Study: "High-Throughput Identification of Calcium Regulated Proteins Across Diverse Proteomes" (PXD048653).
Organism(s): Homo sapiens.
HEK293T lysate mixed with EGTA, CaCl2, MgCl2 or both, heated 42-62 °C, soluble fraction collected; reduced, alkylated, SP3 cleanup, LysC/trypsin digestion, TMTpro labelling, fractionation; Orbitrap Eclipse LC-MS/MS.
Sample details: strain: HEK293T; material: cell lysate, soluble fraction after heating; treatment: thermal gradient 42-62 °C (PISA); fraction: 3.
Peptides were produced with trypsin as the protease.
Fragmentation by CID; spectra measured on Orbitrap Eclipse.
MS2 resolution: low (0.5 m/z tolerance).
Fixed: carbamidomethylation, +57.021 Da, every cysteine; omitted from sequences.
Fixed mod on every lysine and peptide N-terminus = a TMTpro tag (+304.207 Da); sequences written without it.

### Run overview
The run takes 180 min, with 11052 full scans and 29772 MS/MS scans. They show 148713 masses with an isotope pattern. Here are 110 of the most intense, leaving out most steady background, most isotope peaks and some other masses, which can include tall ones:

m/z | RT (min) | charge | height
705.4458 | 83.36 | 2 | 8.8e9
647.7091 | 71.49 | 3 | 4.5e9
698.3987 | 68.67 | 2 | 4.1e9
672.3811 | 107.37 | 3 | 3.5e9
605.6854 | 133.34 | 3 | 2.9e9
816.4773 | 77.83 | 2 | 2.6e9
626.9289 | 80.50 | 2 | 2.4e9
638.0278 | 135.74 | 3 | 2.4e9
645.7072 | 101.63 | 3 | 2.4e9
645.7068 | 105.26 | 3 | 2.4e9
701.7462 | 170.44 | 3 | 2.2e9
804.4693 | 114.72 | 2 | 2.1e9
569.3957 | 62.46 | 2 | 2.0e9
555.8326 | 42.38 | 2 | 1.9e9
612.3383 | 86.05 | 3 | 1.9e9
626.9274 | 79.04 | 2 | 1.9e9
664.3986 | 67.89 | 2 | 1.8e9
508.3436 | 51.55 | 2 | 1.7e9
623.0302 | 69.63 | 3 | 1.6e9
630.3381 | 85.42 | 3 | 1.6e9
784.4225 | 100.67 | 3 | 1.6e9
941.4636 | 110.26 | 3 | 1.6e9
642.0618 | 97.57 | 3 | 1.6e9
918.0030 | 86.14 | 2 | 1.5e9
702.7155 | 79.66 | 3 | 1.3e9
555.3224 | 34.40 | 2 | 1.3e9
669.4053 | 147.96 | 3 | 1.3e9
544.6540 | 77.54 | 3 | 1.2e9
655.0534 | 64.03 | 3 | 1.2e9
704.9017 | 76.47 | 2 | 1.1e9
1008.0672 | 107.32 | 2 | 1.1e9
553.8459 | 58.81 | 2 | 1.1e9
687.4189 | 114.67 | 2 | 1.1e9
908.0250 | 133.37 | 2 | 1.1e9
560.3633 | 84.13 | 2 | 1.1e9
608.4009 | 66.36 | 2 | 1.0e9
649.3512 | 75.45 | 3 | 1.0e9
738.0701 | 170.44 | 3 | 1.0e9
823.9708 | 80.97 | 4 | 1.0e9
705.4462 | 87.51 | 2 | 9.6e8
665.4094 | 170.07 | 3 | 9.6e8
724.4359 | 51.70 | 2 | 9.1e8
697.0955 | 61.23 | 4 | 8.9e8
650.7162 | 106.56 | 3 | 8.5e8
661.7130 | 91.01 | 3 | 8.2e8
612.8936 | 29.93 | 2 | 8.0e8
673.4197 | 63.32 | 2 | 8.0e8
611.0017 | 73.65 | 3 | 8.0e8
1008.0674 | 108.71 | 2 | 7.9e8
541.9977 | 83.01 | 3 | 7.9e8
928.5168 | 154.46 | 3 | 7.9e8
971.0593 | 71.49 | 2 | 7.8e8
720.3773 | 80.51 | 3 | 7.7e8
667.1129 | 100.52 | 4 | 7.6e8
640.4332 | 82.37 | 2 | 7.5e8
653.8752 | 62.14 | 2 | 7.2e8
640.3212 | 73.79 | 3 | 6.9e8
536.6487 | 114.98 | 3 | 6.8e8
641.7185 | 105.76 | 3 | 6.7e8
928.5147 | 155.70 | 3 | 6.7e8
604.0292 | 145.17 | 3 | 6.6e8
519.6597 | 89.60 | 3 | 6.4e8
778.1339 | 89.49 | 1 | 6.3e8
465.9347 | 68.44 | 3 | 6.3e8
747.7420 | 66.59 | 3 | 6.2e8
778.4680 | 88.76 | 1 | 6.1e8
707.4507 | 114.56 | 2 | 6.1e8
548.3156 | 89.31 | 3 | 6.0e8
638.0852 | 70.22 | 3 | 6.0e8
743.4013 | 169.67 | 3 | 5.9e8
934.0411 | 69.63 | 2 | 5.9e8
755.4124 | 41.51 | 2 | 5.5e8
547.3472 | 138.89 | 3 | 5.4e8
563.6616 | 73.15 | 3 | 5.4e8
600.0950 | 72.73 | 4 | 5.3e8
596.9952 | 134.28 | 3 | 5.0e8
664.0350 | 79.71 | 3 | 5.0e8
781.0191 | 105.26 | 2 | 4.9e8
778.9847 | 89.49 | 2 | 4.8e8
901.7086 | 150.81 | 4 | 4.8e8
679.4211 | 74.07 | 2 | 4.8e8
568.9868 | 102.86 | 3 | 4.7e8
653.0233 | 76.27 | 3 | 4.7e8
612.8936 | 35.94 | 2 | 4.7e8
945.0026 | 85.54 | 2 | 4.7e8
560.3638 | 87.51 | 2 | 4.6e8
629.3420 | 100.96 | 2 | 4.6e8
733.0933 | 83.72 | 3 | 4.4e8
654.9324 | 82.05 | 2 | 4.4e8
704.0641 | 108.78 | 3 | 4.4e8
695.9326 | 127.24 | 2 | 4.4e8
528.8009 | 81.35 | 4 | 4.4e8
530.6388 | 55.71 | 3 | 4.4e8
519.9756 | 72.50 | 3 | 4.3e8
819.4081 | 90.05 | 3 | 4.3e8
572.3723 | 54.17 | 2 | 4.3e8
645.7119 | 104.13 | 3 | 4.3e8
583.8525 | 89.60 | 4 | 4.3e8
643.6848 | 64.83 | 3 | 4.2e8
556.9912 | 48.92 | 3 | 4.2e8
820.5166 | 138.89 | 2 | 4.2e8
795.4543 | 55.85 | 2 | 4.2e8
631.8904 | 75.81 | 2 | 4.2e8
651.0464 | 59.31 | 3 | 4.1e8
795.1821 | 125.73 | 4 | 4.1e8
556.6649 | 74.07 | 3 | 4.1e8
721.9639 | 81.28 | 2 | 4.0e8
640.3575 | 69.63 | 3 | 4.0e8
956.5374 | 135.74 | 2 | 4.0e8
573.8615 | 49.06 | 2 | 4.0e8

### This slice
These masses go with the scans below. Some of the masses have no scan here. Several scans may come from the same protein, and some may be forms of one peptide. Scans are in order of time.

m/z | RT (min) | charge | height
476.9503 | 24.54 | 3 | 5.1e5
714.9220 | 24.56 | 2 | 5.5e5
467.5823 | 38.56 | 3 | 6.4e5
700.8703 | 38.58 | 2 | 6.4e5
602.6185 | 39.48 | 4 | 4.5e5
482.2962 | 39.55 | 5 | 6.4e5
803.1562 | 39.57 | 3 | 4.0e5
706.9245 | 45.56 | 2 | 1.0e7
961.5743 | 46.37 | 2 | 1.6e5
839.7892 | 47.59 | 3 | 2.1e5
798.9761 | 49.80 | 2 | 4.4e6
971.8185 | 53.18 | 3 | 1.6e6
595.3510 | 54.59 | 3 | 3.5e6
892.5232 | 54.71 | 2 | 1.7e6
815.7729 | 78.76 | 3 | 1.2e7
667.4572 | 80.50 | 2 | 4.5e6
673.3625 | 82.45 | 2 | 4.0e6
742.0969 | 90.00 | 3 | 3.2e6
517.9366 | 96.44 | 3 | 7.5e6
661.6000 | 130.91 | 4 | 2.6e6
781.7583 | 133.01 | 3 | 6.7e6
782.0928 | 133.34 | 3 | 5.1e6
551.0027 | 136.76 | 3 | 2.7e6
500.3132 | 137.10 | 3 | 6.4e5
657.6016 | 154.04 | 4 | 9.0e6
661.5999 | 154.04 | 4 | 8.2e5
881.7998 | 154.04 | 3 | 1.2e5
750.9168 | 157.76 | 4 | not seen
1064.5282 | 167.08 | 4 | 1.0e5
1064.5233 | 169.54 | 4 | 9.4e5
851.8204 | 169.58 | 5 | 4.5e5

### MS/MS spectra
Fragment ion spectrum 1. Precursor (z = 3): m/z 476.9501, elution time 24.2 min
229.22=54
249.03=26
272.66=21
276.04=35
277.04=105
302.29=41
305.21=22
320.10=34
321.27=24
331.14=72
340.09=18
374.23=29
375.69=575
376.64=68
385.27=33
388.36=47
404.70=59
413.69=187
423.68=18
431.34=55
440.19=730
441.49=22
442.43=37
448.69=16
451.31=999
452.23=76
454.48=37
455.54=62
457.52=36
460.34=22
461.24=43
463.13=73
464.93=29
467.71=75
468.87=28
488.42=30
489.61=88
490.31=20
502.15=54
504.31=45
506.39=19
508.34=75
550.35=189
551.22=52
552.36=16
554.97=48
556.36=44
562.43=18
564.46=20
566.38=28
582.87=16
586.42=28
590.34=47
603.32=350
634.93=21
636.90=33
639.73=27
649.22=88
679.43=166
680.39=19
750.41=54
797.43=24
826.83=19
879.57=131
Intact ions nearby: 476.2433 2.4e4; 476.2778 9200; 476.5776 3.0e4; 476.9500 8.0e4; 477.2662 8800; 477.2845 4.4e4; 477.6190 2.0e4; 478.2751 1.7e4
Potential peptides: {"AQVM[+15.9949]EVK": 0.99}
What each peak is: 375.69 = b4(2+) | 413.69 = y4(2+) | 440.19 = b5(2+) | 451.31 = y1 | 452.23 = y1+i | 489.61 = b6(2+) | 504.31 = b2 | 550.35 = y2 | 551.22 = y2+i | 603.32 = b3 | 679.43 = y3 | 680.39 = y3+i | 750.41 = b4 | 879.57 = b5

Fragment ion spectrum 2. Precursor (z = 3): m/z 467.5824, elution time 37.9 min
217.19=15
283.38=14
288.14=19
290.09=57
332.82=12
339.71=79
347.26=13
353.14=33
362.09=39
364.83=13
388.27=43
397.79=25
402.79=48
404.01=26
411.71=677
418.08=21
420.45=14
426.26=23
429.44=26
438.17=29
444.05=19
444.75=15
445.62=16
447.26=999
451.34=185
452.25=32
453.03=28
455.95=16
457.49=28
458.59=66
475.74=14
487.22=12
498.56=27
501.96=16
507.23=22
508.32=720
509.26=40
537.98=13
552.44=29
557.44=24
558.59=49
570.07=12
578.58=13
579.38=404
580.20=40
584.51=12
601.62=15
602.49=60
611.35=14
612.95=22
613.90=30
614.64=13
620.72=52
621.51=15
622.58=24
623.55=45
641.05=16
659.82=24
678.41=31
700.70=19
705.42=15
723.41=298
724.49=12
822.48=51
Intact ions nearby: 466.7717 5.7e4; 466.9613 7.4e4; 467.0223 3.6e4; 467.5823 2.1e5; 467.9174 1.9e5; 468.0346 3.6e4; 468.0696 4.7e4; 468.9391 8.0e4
Potential peptides: {"SDSEVAGYIR": 0.99}
What each peak is: 339.71 = y6(2+) | 411.71 = b5(2+) | 447.26 = b6(2+) | 451.34 = y3 | 452.25 = y3+i | 507.23 = b2 | 508.32 = y4 | 509.26 = y4+i | 557.44 = b8(2+) | 579.38 = y5 | 580.20 = y5+i | 613.90 = b9(2+) | 678.41 = y6 | 723.41 = b4 | 724.49 = b4+i | 822.48 = b5

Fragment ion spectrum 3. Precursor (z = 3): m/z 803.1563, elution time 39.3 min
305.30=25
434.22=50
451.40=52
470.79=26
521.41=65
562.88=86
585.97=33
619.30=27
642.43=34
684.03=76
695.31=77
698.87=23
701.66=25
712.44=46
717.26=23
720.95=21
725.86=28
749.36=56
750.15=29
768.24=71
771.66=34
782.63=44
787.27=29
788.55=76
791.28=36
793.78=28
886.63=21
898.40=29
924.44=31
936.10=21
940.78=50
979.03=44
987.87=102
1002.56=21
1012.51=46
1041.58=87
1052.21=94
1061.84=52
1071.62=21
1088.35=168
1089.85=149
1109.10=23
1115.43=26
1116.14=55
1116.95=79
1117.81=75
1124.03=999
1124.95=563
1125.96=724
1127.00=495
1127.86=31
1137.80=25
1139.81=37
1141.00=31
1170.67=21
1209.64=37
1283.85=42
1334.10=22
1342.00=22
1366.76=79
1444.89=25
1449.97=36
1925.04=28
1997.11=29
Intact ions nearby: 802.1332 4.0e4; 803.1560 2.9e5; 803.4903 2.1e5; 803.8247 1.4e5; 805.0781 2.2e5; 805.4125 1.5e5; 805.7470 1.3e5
Potential peptides: {"EKEELETGKK": 0.99}
What each peak is: 451.40 = y1 | 521.41 = y4(2+) | 562.88 = b4(2+) | 585.97 = y5(2+) | 619.30 = b5(2+) | 642.43 = y6(2+) | 684.03 = b6(2+) | 771.66 = y8(2+) | 940.78 = y3 | 987.87 = y9(2+) | 1041.58 = y4 | 1170.67 = y5 | 1283.85 = y6 | 1366.76 = b6

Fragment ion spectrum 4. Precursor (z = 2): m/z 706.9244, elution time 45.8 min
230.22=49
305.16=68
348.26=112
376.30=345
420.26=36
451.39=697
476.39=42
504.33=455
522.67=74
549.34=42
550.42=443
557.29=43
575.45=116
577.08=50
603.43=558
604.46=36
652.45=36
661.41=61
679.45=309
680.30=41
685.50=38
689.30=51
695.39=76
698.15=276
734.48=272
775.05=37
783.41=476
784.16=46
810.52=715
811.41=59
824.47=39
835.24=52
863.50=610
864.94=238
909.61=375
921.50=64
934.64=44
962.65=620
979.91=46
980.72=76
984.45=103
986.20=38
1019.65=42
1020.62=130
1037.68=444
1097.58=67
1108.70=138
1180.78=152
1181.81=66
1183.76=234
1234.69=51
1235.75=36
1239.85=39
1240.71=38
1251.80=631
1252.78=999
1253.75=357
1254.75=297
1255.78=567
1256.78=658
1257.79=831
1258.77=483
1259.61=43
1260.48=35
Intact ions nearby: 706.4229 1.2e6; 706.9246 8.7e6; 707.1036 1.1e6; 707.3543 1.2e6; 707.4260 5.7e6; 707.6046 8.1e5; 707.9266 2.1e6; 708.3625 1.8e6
Relative to scan 1, the neutral mass is about 15.99 Da lighter. Shared peaks include that scan's b2, b3, y1, y2 and y3. Shifted by that mass: scan 1's b4 to 734.48, b5 to 863.50.
Potential peptides: {"AQVMEVK": 0.99}
What each peak is: 348.26 = a1 | 376.30 = b1 | 451.39 = y1 | 476.39 = a2 | 504.33 = b2 | 550.42 = y2 | 575.45 = a3 | 603.43 = b3 | 604.46 = b3+i | 661.41 = y3-H2O | 679.45 = y3 | 680.30 = y3+i | 698.15 = parent-H2O(2+) | 734.48 = b4 | 810.52 = y4 | 811.41 = y4+i | 863.50 = b5 | 909.61 = y5 | 934.64 = a6 | 962.65 = b6 | 1019.65 = y6-H2O | 1020.62 = y6-NH3 | 1037.68 = y6

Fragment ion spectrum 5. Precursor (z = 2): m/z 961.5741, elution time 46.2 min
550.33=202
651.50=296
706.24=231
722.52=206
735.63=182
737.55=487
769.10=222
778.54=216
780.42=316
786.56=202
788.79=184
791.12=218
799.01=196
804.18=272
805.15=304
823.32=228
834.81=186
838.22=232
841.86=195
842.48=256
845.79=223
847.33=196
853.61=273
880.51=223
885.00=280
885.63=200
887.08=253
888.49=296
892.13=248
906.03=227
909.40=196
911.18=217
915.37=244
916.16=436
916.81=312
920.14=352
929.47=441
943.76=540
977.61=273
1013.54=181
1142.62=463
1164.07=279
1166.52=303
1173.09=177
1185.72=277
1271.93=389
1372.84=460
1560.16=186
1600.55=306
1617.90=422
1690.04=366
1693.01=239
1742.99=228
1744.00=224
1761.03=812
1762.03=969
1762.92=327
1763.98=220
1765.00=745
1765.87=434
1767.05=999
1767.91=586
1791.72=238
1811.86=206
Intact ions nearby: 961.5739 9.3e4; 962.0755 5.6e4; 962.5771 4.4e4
Potential peptides: {"KFEEETVK": 0.90}
What each peak is: 550.33 = y2 | 651.50 = y3 | 737.55 = b1 | 780.42 = y4 | 909.40 = y5 | 1013.54 = b3 | 1142.62 = b4 | 1185.72 = y7 | 1271.93 = b5 | 1372.84 = b6

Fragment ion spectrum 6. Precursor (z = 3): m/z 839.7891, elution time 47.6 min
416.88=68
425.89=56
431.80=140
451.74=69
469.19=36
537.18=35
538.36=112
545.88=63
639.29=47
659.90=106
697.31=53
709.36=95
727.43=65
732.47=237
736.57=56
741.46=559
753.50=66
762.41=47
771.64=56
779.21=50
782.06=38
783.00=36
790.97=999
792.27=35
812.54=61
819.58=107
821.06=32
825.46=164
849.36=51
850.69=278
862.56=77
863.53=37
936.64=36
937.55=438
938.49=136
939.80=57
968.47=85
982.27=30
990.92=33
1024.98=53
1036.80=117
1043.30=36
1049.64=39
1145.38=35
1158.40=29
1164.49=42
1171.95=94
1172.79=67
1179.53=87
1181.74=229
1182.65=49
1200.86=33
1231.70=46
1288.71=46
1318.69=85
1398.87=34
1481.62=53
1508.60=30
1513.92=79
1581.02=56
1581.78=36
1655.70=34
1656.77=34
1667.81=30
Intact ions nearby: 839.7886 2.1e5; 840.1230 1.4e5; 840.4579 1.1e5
Potential peptides: {"RSQAN[+0.9840]GAGALSYVSPNTSK": 0.95}
What each peak is: 425.89 = y5(2+) | 431.80 = b5(2+) | 538.36 = y2 | 659.90 = b11(2+) | 732.47 = b12-H2O(2+) | 741.46 = b12(2+) | 753.50 = y4 | 790.97 = b13(2+) | 819.58 = y14-H2O(2+) | 825.46 = b14-H2O(2+) | 850.69 = y5 | 862.56 = b5 | 863.53 = b5+i | 937.55 = y6 | 938.49 = y6+i | 1036.80 = y7 | 1181.74 = y8-H2O | 1231.70 = b10 | 1318.69 = b11 | 1667.81 = b14

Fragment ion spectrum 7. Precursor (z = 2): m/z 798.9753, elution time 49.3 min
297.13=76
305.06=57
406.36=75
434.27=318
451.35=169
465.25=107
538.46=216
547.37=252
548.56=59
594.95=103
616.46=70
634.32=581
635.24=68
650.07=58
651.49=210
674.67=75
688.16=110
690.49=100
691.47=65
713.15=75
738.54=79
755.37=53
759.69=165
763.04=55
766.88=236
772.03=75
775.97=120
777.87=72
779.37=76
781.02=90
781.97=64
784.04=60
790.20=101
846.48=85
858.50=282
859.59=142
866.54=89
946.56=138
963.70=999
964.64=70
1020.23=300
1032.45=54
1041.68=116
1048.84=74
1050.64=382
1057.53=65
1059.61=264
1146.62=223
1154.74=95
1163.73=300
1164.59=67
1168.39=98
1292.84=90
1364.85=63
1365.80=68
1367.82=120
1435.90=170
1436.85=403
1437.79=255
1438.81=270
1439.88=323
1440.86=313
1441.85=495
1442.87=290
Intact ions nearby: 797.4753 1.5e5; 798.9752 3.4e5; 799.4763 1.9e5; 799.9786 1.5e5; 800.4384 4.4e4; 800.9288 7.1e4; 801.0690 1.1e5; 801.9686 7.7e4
Potential peptides: {"ELSPAGSISK": 0.99}
What each peak is: 406.36 = a1 | 434.27 = b1 | 451.35 = y1 | 538.46 = y2 | 547.37 = b2 | 548.56 = b2+i | 616.46 = b3-H2O | 634.32 = b3 | 635.24 = b3+i | 651.49 = y3 | 738.54 = y4 | 790.20 = parent-H2O(2+) | 866.54 = y6 | 946.56 = b7 | 963.70 = y7 | 964.64 = y7+i | 1041.68 = b8-H2O | 1050.64 = y8 | 1059.61 = b8 | 1146.62 = b9 | 1163.73 = y9 | 1164.59 = y9+i

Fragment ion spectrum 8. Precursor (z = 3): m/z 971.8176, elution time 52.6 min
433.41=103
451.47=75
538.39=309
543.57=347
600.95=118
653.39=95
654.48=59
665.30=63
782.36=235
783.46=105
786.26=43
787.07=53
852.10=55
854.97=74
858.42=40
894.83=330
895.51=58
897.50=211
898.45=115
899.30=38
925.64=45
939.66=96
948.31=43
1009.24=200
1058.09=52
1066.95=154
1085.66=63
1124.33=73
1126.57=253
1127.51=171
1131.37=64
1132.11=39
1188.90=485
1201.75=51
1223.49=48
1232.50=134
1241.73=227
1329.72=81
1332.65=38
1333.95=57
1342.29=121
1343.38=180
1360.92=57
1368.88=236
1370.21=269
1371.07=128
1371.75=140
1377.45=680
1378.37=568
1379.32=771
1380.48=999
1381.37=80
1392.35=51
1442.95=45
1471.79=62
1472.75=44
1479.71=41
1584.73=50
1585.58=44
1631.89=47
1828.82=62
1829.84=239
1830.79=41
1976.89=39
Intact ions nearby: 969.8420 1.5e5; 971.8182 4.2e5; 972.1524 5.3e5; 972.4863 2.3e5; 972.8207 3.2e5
Potential peptides: {"QSFDDNDSEELEDKDSK": 0.99}
What each peak is: 433.41 = b1 or y1-H2O | 451.47 = y1 | 538.39 = y2 | 543.57 = y4(2+) | 600.95 = y5(2+) | 653.39 = y3 | 782.36 = b4 | 783.46 = b4+i | 894.83 = y10(2+) | 897.50 = b5 | 898.45 = b5+i | 1009.24 = y12(2+) | 1066.95 = y13(2+) | 1085.66 = y4 | 1124.33 = y14(2+) | 1126.57 = b7 | 1127.51 = b7+i | 1131.37 = b14(2+) | 1188.90 = b15(2+) | 1329.72 = y6 | 1442.95 = y7 | 1471.79 = b10 | 1472.75 = b10+i | 1584.73 = b11 | 1585.58 = b11+i | 1828.82 = b13

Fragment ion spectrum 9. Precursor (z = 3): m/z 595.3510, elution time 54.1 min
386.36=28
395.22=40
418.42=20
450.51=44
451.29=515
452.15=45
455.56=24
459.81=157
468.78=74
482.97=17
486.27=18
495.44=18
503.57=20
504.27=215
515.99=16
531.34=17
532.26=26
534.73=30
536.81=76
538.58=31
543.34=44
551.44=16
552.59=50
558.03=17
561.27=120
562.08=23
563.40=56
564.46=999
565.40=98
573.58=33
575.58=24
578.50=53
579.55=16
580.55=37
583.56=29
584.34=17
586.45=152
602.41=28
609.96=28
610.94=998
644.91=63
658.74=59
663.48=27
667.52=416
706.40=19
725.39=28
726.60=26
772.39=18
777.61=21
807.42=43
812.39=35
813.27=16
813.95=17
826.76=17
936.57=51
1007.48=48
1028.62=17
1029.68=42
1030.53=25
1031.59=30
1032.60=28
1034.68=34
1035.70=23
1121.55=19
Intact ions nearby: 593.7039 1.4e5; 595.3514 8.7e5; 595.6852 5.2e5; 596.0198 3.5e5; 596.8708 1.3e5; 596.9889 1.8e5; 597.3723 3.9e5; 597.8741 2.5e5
Potential peptides: {"LNSSTEANVIK": 0.99}
What each peak is: 418.42 = b1 | 451.29 = y1 | 452.15 = y1+i | 459.81 = b6-H2O(2+) | 468.78 = b6(2+) | 504.27 = b7(2+) or a2 | 532.26 = b2 | 561.27 = b8(2+) | 564.46 = y2 | 565.40 = y2+i | 610.94 = b9(2+) | 663.48 = y3 | 667.52 = b10(2+) | 706.40 = b4 | 777.61 = y4 | 807.42 = b5 | 936.57 = b6 | 1007.48 = b7 | 1121.55 = b8

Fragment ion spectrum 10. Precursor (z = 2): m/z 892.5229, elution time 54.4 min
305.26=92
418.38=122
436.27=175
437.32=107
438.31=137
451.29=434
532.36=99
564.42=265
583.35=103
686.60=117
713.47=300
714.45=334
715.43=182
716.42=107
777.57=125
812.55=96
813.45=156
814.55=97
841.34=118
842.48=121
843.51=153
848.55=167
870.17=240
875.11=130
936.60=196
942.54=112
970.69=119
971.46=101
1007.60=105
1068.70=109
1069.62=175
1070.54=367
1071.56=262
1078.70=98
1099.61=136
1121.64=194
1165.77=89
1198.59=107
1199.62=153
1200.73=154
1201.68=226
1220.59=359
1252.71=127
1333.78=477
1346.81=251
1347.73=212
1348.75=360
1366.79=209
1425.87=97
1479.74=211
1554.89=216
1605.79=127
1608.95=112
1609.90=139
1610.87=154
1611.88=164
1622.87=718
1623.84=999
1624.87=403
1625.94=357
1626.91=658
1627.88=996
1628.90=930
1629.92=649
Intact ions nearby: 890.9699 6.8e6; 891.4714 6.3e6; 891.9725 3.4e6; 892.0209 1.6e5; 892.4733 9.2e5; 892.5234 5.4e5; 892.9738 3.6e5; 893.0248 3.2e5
Same neutral mass as scan 9, at another charge and at about the same time. Shared peaks include scan 9's b1, b2, b6, b7, b8, y1, y2 and y4.
Potential peptides: {"LNSSTEANVIK": 0.99}
What each peak is: 418.38 = b1 | 451.29 = y1 | 532.36 = b2 | 564.42 = y2 | 583.35 = y8(2+) | 777.57 = y4 | 848.55 = y5 | 936.60 = b6 | 1007.60 = b7 | 1078.70 = y7 | 1121.64 = b8 | 1165.77 = y8 | 1220.59 = b9 | 1252.71 = y9 | 1333.78 = b10 | 1366.79 = y10

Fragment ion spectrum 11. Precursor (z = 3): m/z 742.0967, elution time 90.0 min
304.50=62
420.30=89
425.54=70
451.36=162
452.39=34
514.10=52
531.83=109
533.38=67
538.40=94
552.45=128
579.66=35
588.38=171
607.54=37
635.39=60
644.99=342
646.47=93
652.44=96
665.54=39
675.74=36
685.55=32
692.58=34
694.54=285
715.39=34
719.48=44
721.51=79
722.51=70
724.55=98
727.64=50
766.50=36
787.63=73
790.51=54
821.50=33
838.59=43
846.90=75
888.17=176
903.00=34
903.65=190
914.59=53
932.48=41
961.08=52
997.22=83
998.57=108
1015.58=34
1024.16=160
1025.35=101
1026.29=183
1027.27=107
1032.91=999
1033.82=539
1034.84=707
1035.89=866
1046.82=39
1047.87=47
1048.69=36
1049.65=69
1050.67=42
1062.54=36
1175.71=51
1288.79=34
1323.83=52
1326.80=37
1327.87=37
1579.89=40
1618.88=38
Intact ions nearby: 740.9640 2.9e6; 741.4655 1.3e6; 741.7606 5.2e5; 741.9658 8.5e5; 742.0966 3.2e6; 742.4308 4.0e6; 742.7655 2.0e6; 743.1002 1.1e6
Potential peptides: {"DIINNTSLAELEKR": 0.99}
What each peak is: 420.30 = b1 | 451.36 = y9(3+) | 531.83 = b7(2+) | 533.38 = b2 | 588.38 = b8(2+) | 607.54 = y2 | 646.47 = b3 | 719.48 = y3-NH3 | 903.00 = y13(2+) | 1049.65 = y6 | 1050.67 = y6+i | 1062.54 = b7 | 1175.71 = b8

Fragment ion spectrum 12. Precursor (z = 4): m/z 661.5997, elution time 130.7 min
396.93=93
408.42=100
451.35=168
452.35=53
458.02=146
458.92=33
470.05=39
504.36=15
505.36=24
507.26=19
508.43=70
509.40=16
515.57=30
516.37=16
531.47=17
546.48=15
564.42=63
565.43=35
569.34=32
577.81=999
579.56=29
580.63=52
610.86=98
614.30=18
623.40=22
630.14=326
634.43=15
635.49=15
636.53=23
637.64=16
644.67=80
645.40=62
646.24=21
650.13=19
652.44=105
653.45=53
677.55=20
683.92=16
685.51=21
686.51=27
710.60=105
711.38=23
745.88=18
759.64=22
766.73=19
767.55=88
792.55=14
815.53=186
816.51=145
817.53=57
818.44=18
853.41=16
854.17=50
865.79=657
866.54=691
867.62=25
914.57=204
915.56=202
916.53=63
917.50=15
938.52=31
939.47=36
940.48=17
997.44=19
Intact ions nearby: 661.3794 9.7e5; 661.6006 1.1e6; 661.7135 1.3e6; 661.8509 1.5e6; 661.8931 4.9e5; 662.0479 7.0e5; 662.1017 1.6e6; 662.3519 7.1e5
Potential peptides: {"SIFYVPDM[+15.9949]KPSMFDVSR": 0.95}
What each peak is: 408.42 = b4(2+) | 458.02 = y9(3+) or b5(2+) | 470.05 = y8(2+) | 505.36 = b2 | 623.40 = y5 | 652.44 = b3 | 653.45 = b3+i | 759.64 = y10(2+) | 815.53 = b4 | 865.79 = y12(2+) | 914.57 = b5 | 938.52 = y8

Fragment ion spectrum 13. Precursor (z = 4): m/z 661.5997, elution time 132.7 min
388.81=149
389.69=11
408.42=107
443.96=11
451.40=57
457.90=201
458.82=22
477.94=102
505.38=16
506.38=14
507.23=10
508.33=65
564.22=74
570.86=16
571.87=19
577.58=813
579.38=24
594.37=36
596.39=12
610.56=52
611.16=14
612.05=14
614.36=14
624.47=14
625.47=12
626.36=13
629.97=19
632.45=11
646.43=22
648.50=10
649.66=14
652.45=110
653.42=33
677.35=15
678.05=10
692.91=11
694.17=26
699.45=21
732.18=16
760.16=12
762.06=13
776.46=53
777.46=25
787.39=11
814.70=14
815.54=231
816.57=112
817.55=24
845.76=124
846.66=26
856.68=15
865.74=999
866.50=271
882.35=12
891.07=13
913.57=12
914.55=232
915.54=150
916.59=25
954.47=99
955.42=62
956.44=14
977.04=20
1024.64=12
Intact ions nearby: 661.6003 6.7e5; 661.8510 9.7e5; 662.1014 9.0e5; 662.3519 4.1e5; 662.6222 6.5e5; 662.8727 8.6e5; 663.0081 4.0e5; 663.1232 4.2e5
The same precursor as scan 12, but 2 min later. A modification may sit on another residue here, which would move the fragments between the two sites. Shared peaks include that scan's b3, b4, b4(2+), b5 and y12(2+).
Potential peptides: {"SIFYVPDMKPSM[+15.9949]FDVSR": 0.98}
What each peak is: 408.42 = b4(2+) | 457.90 = b5(2+) | 477.94 = y8(2+) | 577.58 = y12(3+) | 610.56 = y13(3+) | 652.45 = b3 | 653.42 = b3+i | 694.17 = y9(2+) | 815.54 = b4 | 816.57 = b4+i | 845.76 = b9(2+) | 865.74 = y12(2+) | 914.55 = b5 | 915.54 = b5+i | 954.47 = y8 | 955.42 = y8+i

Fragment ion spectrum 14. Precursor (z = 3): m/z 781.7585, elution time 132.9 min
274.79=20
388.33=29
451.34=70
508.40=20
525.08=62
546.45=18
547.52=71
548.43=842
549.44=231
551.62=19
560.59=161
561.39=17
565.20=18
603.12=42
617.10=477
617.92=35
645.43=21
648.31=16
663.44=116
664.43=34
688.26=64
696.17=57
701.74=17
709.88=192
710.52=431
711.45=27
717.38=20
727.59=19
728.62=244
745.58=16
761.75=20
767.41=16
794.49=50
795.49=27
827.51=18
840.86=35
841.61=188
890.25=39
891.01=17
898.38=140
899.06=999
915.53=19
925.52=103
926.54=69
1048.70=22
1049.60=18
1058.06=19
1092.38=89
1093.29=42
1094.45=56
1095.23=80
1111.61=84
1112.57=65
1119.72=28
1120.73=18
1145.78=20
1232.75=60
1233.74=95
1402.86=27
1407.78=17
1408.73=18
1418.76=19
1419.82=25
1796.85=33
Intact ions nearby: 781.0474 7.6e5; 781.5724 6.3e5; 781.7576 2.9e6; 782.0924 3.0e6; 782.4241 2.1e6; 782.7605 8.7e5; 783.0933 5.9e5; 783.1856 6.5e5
Potential peptides: {"RMNTLQAIWMMDPK": 0.99}
What each peak is: 274.79 = y2(2+) | 451.34 = y1 | 525.08 = b6(2+) | 548.43 = y2 | 549.44 = y2+i | 560.59 = b7(2+) | 617.10 = b8(2+) | 645.43 = y3-H2O | 663.44 = y3 | 664.43 = y3+i | 709.88 = b9(2+) | 794.49 = y4 | 795.49 = y4+i | 840.86 = b11(2+) | 898.38 = b12(2+) | 925.52 = y5 | 926.54 = y5+i | 1048.70 = b6 | 1049.60 = b6+i | 1111.61 = y6 | 1112.57 = y6+i | 1119.72 = b7 | 1120.73 = b7+i | 1232.75 = b8 | 1418.76 = b9

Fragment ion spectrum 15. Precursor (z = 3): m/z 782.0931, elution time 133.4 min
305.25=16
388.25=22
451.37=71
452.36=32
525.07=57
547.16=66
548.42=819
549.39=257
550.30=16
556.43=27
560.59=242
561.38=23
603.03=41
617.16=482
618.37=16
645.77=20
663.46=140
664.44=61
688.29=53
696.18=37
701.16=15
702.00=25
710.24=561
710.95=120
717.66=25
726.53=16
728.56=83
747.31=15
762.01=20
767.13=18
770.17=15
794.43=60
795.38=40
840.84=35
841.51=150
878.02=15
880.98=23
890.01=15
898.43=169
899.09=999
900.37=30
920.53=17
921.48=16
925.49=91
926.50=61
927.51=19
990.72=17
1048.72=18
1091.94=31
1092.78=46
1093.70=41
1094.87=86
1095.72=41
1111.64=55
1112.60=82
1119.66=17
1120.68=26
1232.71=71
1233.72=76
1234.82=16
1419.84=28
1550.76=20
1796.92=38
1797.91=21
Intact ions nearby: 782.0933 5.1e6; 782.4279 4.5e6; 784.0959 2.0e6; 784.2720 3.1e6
Potential peptides: {"RMNTLQAIWMMDPK isolated at M+1": 0.80, "RMN[+0.9840]TLQAIWMMDPK": 0.15}
Either deamidation, or the instrument picked a heavier isotope.
What each peak is under the best match: 451.37 = y1 | 525.07 = b6(2+) | 548.42 = y2 | 549.39 = y2+i | 556.43 = y6(2+) | 560.59 = b7(2+) | 617.16 = b8(2+) | 663.46 = y3 | 664.44 = y3+i | 710.24 = b9(2+) | 794.43 = y4 | 795.38 = y4+i | 840.84 = b11(2+) | 898.43 = b12(2+) | 920.53 = b5 | 925.49 = y5 | 926.50 = y5+i | 1111.64 = y6 | 1119.66 = b7 | 1232.71 = b8

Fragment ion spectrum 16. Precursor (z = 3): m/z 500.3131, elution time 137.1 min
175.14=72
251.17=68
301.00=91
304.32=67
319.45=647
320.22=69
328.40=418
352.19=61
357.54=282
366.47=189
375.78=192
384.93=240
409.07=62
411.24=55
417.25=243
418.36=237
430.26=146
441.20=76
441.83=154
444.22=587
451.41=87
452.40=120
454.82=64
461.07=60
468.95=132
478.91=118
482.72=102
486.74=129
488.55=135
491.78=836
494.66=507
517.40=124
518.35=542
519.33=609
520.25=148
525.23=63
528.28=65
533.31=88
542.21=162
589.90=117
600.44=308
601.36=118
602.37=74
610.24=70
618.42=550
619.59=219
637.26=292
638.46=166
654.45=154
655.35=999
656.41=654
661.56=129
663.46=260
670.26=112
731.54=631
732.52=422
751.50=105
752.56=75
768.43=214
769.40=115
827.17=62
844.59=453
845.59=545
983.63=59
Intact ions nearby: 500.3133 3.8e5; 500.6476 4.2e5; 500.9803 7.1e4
Potential peptides: {"LVTLLHTLER": 0.99}
What each peak is: 175.14 = y1 | 304.32 = y2 | 328.40 = y5(2+) | 375.78 = y6-H2O(2+) | 384.93 = y6(2+) | 417.25 = y3 | 441.20 = y7(2+) | 491.78 = y8(2+) or b6(2+) | 494.66 = parent-H2O(3+) | 517.40 = b2 | 518.35 = y4 | 542.21 = b7(2+) | 600.44 = b3-H2O | 601.36 = b3-H2O+i | 618.42 = b3 | 619.59 = b3+i | 655.35 = y5 | 731.54 = b4 | 768.43 = y6 | 769.40 = y6+i | 844.59 = b5

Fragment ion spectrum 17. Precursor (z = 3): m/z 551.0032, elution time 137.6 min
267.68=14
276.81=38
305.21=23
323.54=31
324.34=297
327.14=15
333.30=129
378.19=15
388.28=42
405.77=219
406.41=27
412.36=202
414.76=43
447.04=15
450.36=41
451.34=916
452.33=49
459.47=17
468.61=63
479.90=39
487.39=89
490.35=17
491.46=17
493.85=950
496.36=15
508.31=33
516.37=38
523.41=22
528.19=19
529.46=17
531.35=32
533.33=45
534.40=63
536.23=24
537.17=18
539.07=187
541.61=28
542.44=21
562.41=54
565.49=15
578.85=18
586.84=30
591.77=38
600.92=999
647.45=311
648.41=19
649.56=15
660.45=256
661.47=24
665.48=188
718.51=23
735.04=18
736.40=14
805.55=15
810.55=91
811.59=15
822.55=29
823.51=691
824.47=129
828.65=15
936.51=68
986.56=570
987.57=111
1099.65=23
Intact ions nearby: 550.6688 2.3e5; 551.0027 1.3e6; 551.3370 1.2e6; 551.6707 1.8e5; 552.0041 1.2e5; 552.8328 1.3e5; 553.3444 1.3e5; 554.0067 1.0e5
Potential peptides: {"LIEYYLTK": 0.99}
What each peak is: 276.81 = y2(2+) | 333.30 = y3(2+) | 405.77 = y4-H2O(2+) | 412.36 = b4(2+) | 414.76 = y4(2+) | 451.34 = y1 | 452.33 = y1+i | 487.39 = y5-H2O(2+) | 493.85 = b5(2+) | 531.35 = b2 | 534.40 = y2-H2O | 600.92 = b7(2+) | 647.45 = y3-H2O | 648.41 = y3-H2O+i | 660.45 = b3 | 661.47 = b3+i | 665.48 = y3 | 810.55 = y4-H2O | 811.59 = y4-H2O+i | 823.51 = b4 | 824.47 = b4+i | 986.56 = b5 | 987.57 = b5+i | 1099.65 = b6

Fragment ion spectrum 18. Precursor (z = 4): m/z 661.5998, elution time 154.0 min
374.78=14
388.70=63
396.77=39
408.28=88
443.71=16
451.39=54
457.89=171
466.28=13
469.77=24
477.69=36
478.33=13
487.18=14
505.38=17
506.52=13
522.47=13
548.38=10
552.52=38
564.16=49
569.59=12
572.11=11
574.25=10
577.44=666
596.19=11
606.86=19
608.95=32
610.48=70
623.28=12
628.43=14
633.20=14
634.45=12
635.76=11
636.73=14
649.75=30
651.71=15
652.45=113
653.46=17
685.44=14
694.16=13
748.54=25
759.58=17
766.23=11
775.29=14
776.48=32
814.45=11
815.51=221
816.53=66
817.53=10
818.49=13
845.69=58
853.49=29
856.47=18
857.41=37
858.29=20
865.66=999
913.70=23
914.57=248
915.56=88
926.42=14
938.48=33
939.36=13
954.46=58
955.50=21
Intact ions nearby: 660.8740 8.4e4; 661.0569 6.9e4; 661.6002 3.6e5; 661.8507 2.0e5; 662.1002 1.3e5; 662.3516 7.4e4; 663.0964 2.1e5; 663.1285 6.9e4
The same precursor as scan 12, but 23 min later. A modification may sit on another residue here, which would move the fragments between the two sites. Recurring here: scan 12's b3, b4, b4(2+), b5 and y12(2+).
Potential peptides: {"SIFYVPDMKPSM[+15.9949]FDVSR": 0.90, "SIFYVPDM[+15.9949]KPSMFDVSR": 0.10}
The fragments leave the site open.
What each peak is under the best match: 408.28 = b4(2+) | 457.89 = b5(2+) | 477.69 = y8(2+) | 577.44 = y12(3+) | 652.45 = b3 | 653.46 = b3+i | 815.51 = b4 | 816.53 = b4+i | 845.69 = b9(2+) | 857.41 = y7 | 858.29 = y7+i | 865.66 = y12(2+) | 914.57 = b5 | 915.56 = b5+i | 954.46 = y8 | 955.50 = y8+i

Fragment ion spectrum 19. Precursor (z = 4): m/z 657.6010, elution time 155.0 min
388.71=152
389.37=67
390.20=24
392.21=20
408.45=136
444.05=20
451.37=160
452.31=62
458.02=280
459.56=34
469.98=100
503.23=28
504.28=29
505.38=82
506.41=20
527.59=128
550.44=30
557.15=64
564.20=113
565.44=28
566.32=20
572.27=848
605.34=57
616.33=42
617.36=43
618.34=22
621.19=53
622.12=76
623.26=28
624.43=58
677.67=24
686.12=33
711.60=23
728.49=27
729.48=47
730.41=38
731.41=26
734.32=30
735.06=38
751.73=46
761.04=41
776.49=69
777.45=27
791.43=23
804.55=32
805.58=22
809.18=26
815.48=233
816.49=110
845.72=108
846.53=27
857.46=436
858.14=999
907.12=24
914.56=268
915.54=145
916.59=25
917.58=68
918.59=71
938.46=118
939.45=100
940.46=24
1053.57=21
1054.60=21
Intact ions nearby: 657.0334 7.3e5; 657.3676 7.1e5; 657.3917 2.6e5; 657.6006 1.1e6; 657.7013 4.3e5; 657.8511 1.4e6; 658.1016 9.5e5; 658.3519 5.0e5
Relative to scan 12, this peptide measures about 15.99 Da lighter. The peaks in common include that scan's b2, b4, b4(2+), b5, y8 and y8(2+). Moved by the same mass, divided by the ion's charge: scan 12's y12(2+) to 857.46.
Potential peptides: {"SIFYVPDMKPSMFDVSR": 0.99}
What each peak is: 392.21 = b1 | 408.45 = b4(2+) | 469.98 = y8(2+) | 505.38 = b2 | 506.41 = b2+i | 572.27 = y12(3+) | 624.43 = a3 | 815.48 = b4 | 816.49 = b4+i | 845.72 = b9(2+) | 857.46 = y12(2+) | 907.12 = y13(2+) | 914.56 = b5 | 915.54 = b5+i | 938.46 = y8

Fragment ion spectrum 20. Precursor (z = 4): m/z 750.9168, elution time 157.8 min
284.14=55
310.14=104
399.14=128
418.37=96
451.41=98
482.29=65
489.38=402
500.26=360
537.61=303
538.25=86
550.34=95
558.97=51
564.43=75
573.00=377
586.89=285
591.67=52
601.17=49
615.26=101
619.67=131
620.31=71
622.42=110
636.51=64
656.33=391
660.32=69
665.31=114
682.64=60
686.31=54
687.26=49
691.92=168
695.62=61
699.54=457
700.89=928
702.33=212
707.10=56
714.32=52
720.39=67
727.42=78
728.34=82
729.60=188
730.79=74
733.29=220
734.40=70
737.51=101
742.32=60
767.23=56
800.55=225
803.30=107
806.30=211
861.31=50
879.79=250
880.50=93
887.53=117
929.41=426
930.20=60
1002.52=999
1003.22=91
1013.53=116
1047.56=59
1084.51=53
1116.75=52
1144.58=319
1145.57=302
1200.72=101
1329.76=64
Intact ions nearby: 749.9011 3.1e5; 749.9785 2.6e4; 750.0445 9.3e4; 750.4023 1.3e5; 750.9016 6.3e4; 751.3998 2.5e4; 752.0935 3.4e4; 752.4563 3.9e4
Potential peptides: {"LFTHTIVPGQVLFVPDANSPSSTLR": 0.90}
What each peak is: 418.37 = b1 | 537.61 = a2 | 558.97 = b7(2+) | 573.00 = y11(2+) | 622.42 = y12(2+) | 660.32 = y6 | 803.30 = b4 | 806.30 = b12(2+) | 861.31 = y8 | 879.79 = b13(2+) | 929.41 = b14(2+) | 1047.56 = y10 | 1116.75 = b7 | 1144.58 = y11

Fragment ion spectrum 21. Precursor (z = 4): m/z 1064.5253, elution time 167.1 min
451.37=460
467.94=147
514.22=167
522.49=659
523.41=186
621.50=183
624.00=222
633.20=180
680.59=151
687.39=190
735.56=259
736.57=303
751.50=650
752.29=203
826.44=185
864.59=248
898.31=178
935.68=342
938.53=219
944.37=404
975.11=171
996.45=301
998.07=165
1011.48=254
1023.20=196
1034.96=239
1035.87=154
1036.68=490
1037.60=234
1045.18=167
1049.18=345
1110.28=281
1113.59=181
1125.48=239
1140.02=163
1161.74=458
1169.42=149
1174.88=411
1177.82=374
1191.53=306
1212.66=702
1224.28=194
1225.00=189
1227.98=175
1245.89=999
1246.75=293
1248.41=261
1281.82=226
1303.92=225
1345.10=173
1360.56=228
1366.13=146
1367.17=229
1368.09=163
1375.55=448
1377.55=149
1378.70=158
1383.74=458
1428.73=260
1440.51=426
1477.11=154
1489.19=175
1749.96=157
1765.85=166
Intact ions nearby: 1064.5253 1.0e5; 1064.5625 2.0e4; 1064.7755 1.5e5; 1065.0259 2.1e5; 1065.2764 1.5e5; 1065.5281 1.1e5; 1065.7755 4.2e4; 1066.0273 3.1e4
Potential peptides: {"IGEM[+15.9949]PLTDSILCDGLTDAFHNCHMGITAENVAK": 0.65, "IGEMPLTDSILCDGLTDAFHNCHM[+15.9949]GITAENVAK": 0.20}
The fragments leave the site open.
What each peak is under the best match: 451.37 = y1 | 522.49 = y2 | 523.41 = y2+i | 621.50 = y3 | 735.56 = y4 | 751.50 = b4 | 864.59 = y5 | 935.68 = y6 | 998.07 = y24(3+) | 1036.68 = y7 | 1037.60 = y7+i | 1110.28 = y17(2+) | 1177.82 = b8 | 1212.66 = b30(3+) | 1245.89 = y20(2+) | 1765.85 = b13

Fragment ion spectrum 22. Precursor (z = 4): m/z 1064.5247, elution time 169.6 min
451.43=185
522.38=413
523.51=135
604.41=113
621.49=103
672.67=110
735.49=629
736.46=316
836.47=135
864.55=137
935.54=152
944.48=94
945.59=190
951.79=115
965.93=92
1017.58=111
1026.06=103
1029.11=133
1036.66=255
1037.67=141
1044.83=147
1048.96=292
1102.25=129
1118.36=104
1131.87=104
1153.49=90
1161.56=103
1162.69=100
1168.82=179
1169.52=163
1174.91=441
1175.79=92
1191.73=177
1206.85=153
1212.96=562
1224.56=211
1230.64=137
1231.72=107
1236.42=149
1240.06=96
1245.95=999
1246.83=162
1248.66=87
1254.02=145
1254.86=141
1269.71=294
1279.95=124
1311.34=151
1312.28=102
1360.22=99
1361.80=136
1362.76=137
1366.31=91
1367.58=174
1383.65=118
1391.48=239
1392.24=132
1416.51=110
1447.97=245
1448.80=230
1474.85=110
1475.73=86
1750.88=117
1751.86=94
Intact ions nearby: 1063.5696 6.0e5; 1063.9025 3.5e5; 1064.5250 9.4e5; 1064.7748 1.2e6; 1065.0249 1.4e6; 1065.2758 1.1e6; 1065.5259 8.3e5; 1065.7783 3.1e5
Potential peptides: {"IGEMPLTDSILCDGLTDAFHNCHM[+15.9949]GITAENVAK": 0.99}
What each peak is: 451.43 = y1 | 522.38 = y2 | 523.51 = y2+i | 604.41 = b3 | 621.49 = y3 | 735.49 = y4 or b4 | 836.47 = y20(3+) | 864.55 = y5 | 935.54 = y6 | 945.59 = b6 | 1036.66 = y7 | 1037.67 = y7+i | 1118.36 = y17(2+) | 1161.56 = b8 | 1168.82 = y18(2+) or b19-H2O(2+) | 1206.85 = y9 | 1230.64 = b9-H2O | 1231.72 = b9-H2O+i | 1248.66 = b9 | 1311.34 = y21(2+) | 1361.80 = b10 | 1362.76 = b10+i | 1391.48 = y22(2+) | 1447.97 = y23(2+) | 1474.85 = b11 | 1475.73 = b11+i

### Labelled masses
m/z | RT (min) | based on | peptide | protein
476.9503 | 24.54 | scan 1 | AQVM[+15.9949]EVK | EIF5B
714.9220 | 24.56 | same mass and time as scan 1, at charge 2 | AQVM[+15.9949]EVK | EIF5B
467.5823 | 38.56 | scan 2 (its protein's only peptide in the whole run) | SDSEVAGYIR | CPVL (rests on one peptide)
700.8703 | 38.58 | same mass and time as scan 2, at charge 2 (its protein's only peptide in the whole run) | SDSEVAGYIR | CPVL (rests on one peptide)
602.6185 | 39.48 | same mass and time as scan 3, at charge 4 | EKEELETGKK | EIF5B
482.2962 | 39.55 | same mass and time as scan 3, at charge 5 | EKEELETGKK | EIF5B
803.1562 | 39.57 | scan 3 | EKEELETGKK | EIF5B
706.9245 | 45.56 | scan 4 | AQVMEVK | EIF5B
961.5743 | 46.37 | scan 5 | KFEEETVK | EIF5B
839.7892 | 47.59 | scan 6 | RSQAN[+0.9840]GAGALSYVSPNTSK | PARN
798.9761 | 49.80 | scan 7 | ELSPAGSISK | PARN
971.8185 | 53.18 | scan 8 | QSFDDNDSEELEDKDSK | EIF5B
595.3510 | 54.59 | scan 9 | LNSSTEANVIK | NCOA7
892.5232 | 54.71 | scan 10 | LNSSTEANVIK | NCOA7
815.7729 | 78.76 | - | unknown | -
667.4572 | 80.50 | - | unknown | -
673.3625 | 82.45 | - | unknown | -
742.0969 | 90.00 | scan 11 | DIINNTSLAELEKR | PARN
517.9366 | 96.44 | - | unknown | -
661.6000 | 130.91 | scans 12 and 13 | SIFYVPDMKPSM[+15.9949]FDVSR | TRAP1
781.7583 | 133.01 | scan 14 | RMNTLQAIWMMDPK | TRAP1
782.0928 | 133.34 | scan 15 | RMNTLQAIWMMDPK isolated at M+1 (uncertain) | TRAP1
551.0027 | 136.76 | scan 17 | LIEYYLTK | NCOA7
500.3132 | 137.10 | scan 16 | LVTLLHTLER | ACAT2
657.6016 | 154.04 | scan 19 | SIFYVPDMKPSMFDVSR | TRAP1
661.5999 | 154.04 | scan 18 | SIFYVPDMKPSM[+15.9949]FDVSR (site uncertain) | TRAP1
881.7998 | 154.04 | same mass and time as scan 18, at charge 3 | SIFYVPDMKPSM[+15.9949]FDVSR (site uncertain) | TRAP1
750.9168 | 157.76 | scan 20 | LFTHTIVPGQVLFVPDANSPSSTLR | NCOA7
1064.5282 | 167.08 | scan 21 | IGEM[+15.9949]PLTDSILCDGLTDAFHNCHMGITAENVAK (site uncertain) | ACAT2
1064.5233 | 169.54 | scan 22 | IGEMPLTDSILCDGLTDAFHNCHM[+15.9949]GITAENVAK | ACAT2
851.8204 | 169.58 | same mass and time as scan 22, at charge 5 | IGEMPLTDSILCDGLTDAFHNCHM[+15.9949]GITAENVAK | ACAT2

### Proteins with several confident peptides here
- Scans 1, 3, 4, 5 and 8: 4 peptides of Eukaryotic translation initiation factor 5B (EIF5B, O60841). These scans cover residues 106-122, 255-264, 275-282 and 858-864 of its 1220 residues.
- Scans 6, 7 and 11: 3 peptides of Poly(A)-specific ribonuclease PARN (PARN, O95453). These scans cover residues 150-168, 336-349 and 617-626 of its 639 residues.
- Scans 9, 10, 17 and 20: 3 peptides of Nuclear receptor coactivator 7 (NCOA7, Q8NI08). These scans cover residues 144-168, 522-529 and 593-603 of its 942 residues.
- Scans 12, 13, 14, 15, 18 and 19: 2 peptides of Heat shock protein 75 kDa, mitochondrial (TRAP1, Q12931). These scans cover residues 291-304 and 341-357 of its 704 residues.
- Scans 16, 21 and 22: 2 peptides of Acetyl-CoA acetyltransferase, cytosolic (ACAT2, Q9BWD1). These scans cover residues 137-169 and 363-372 of its 397 residues.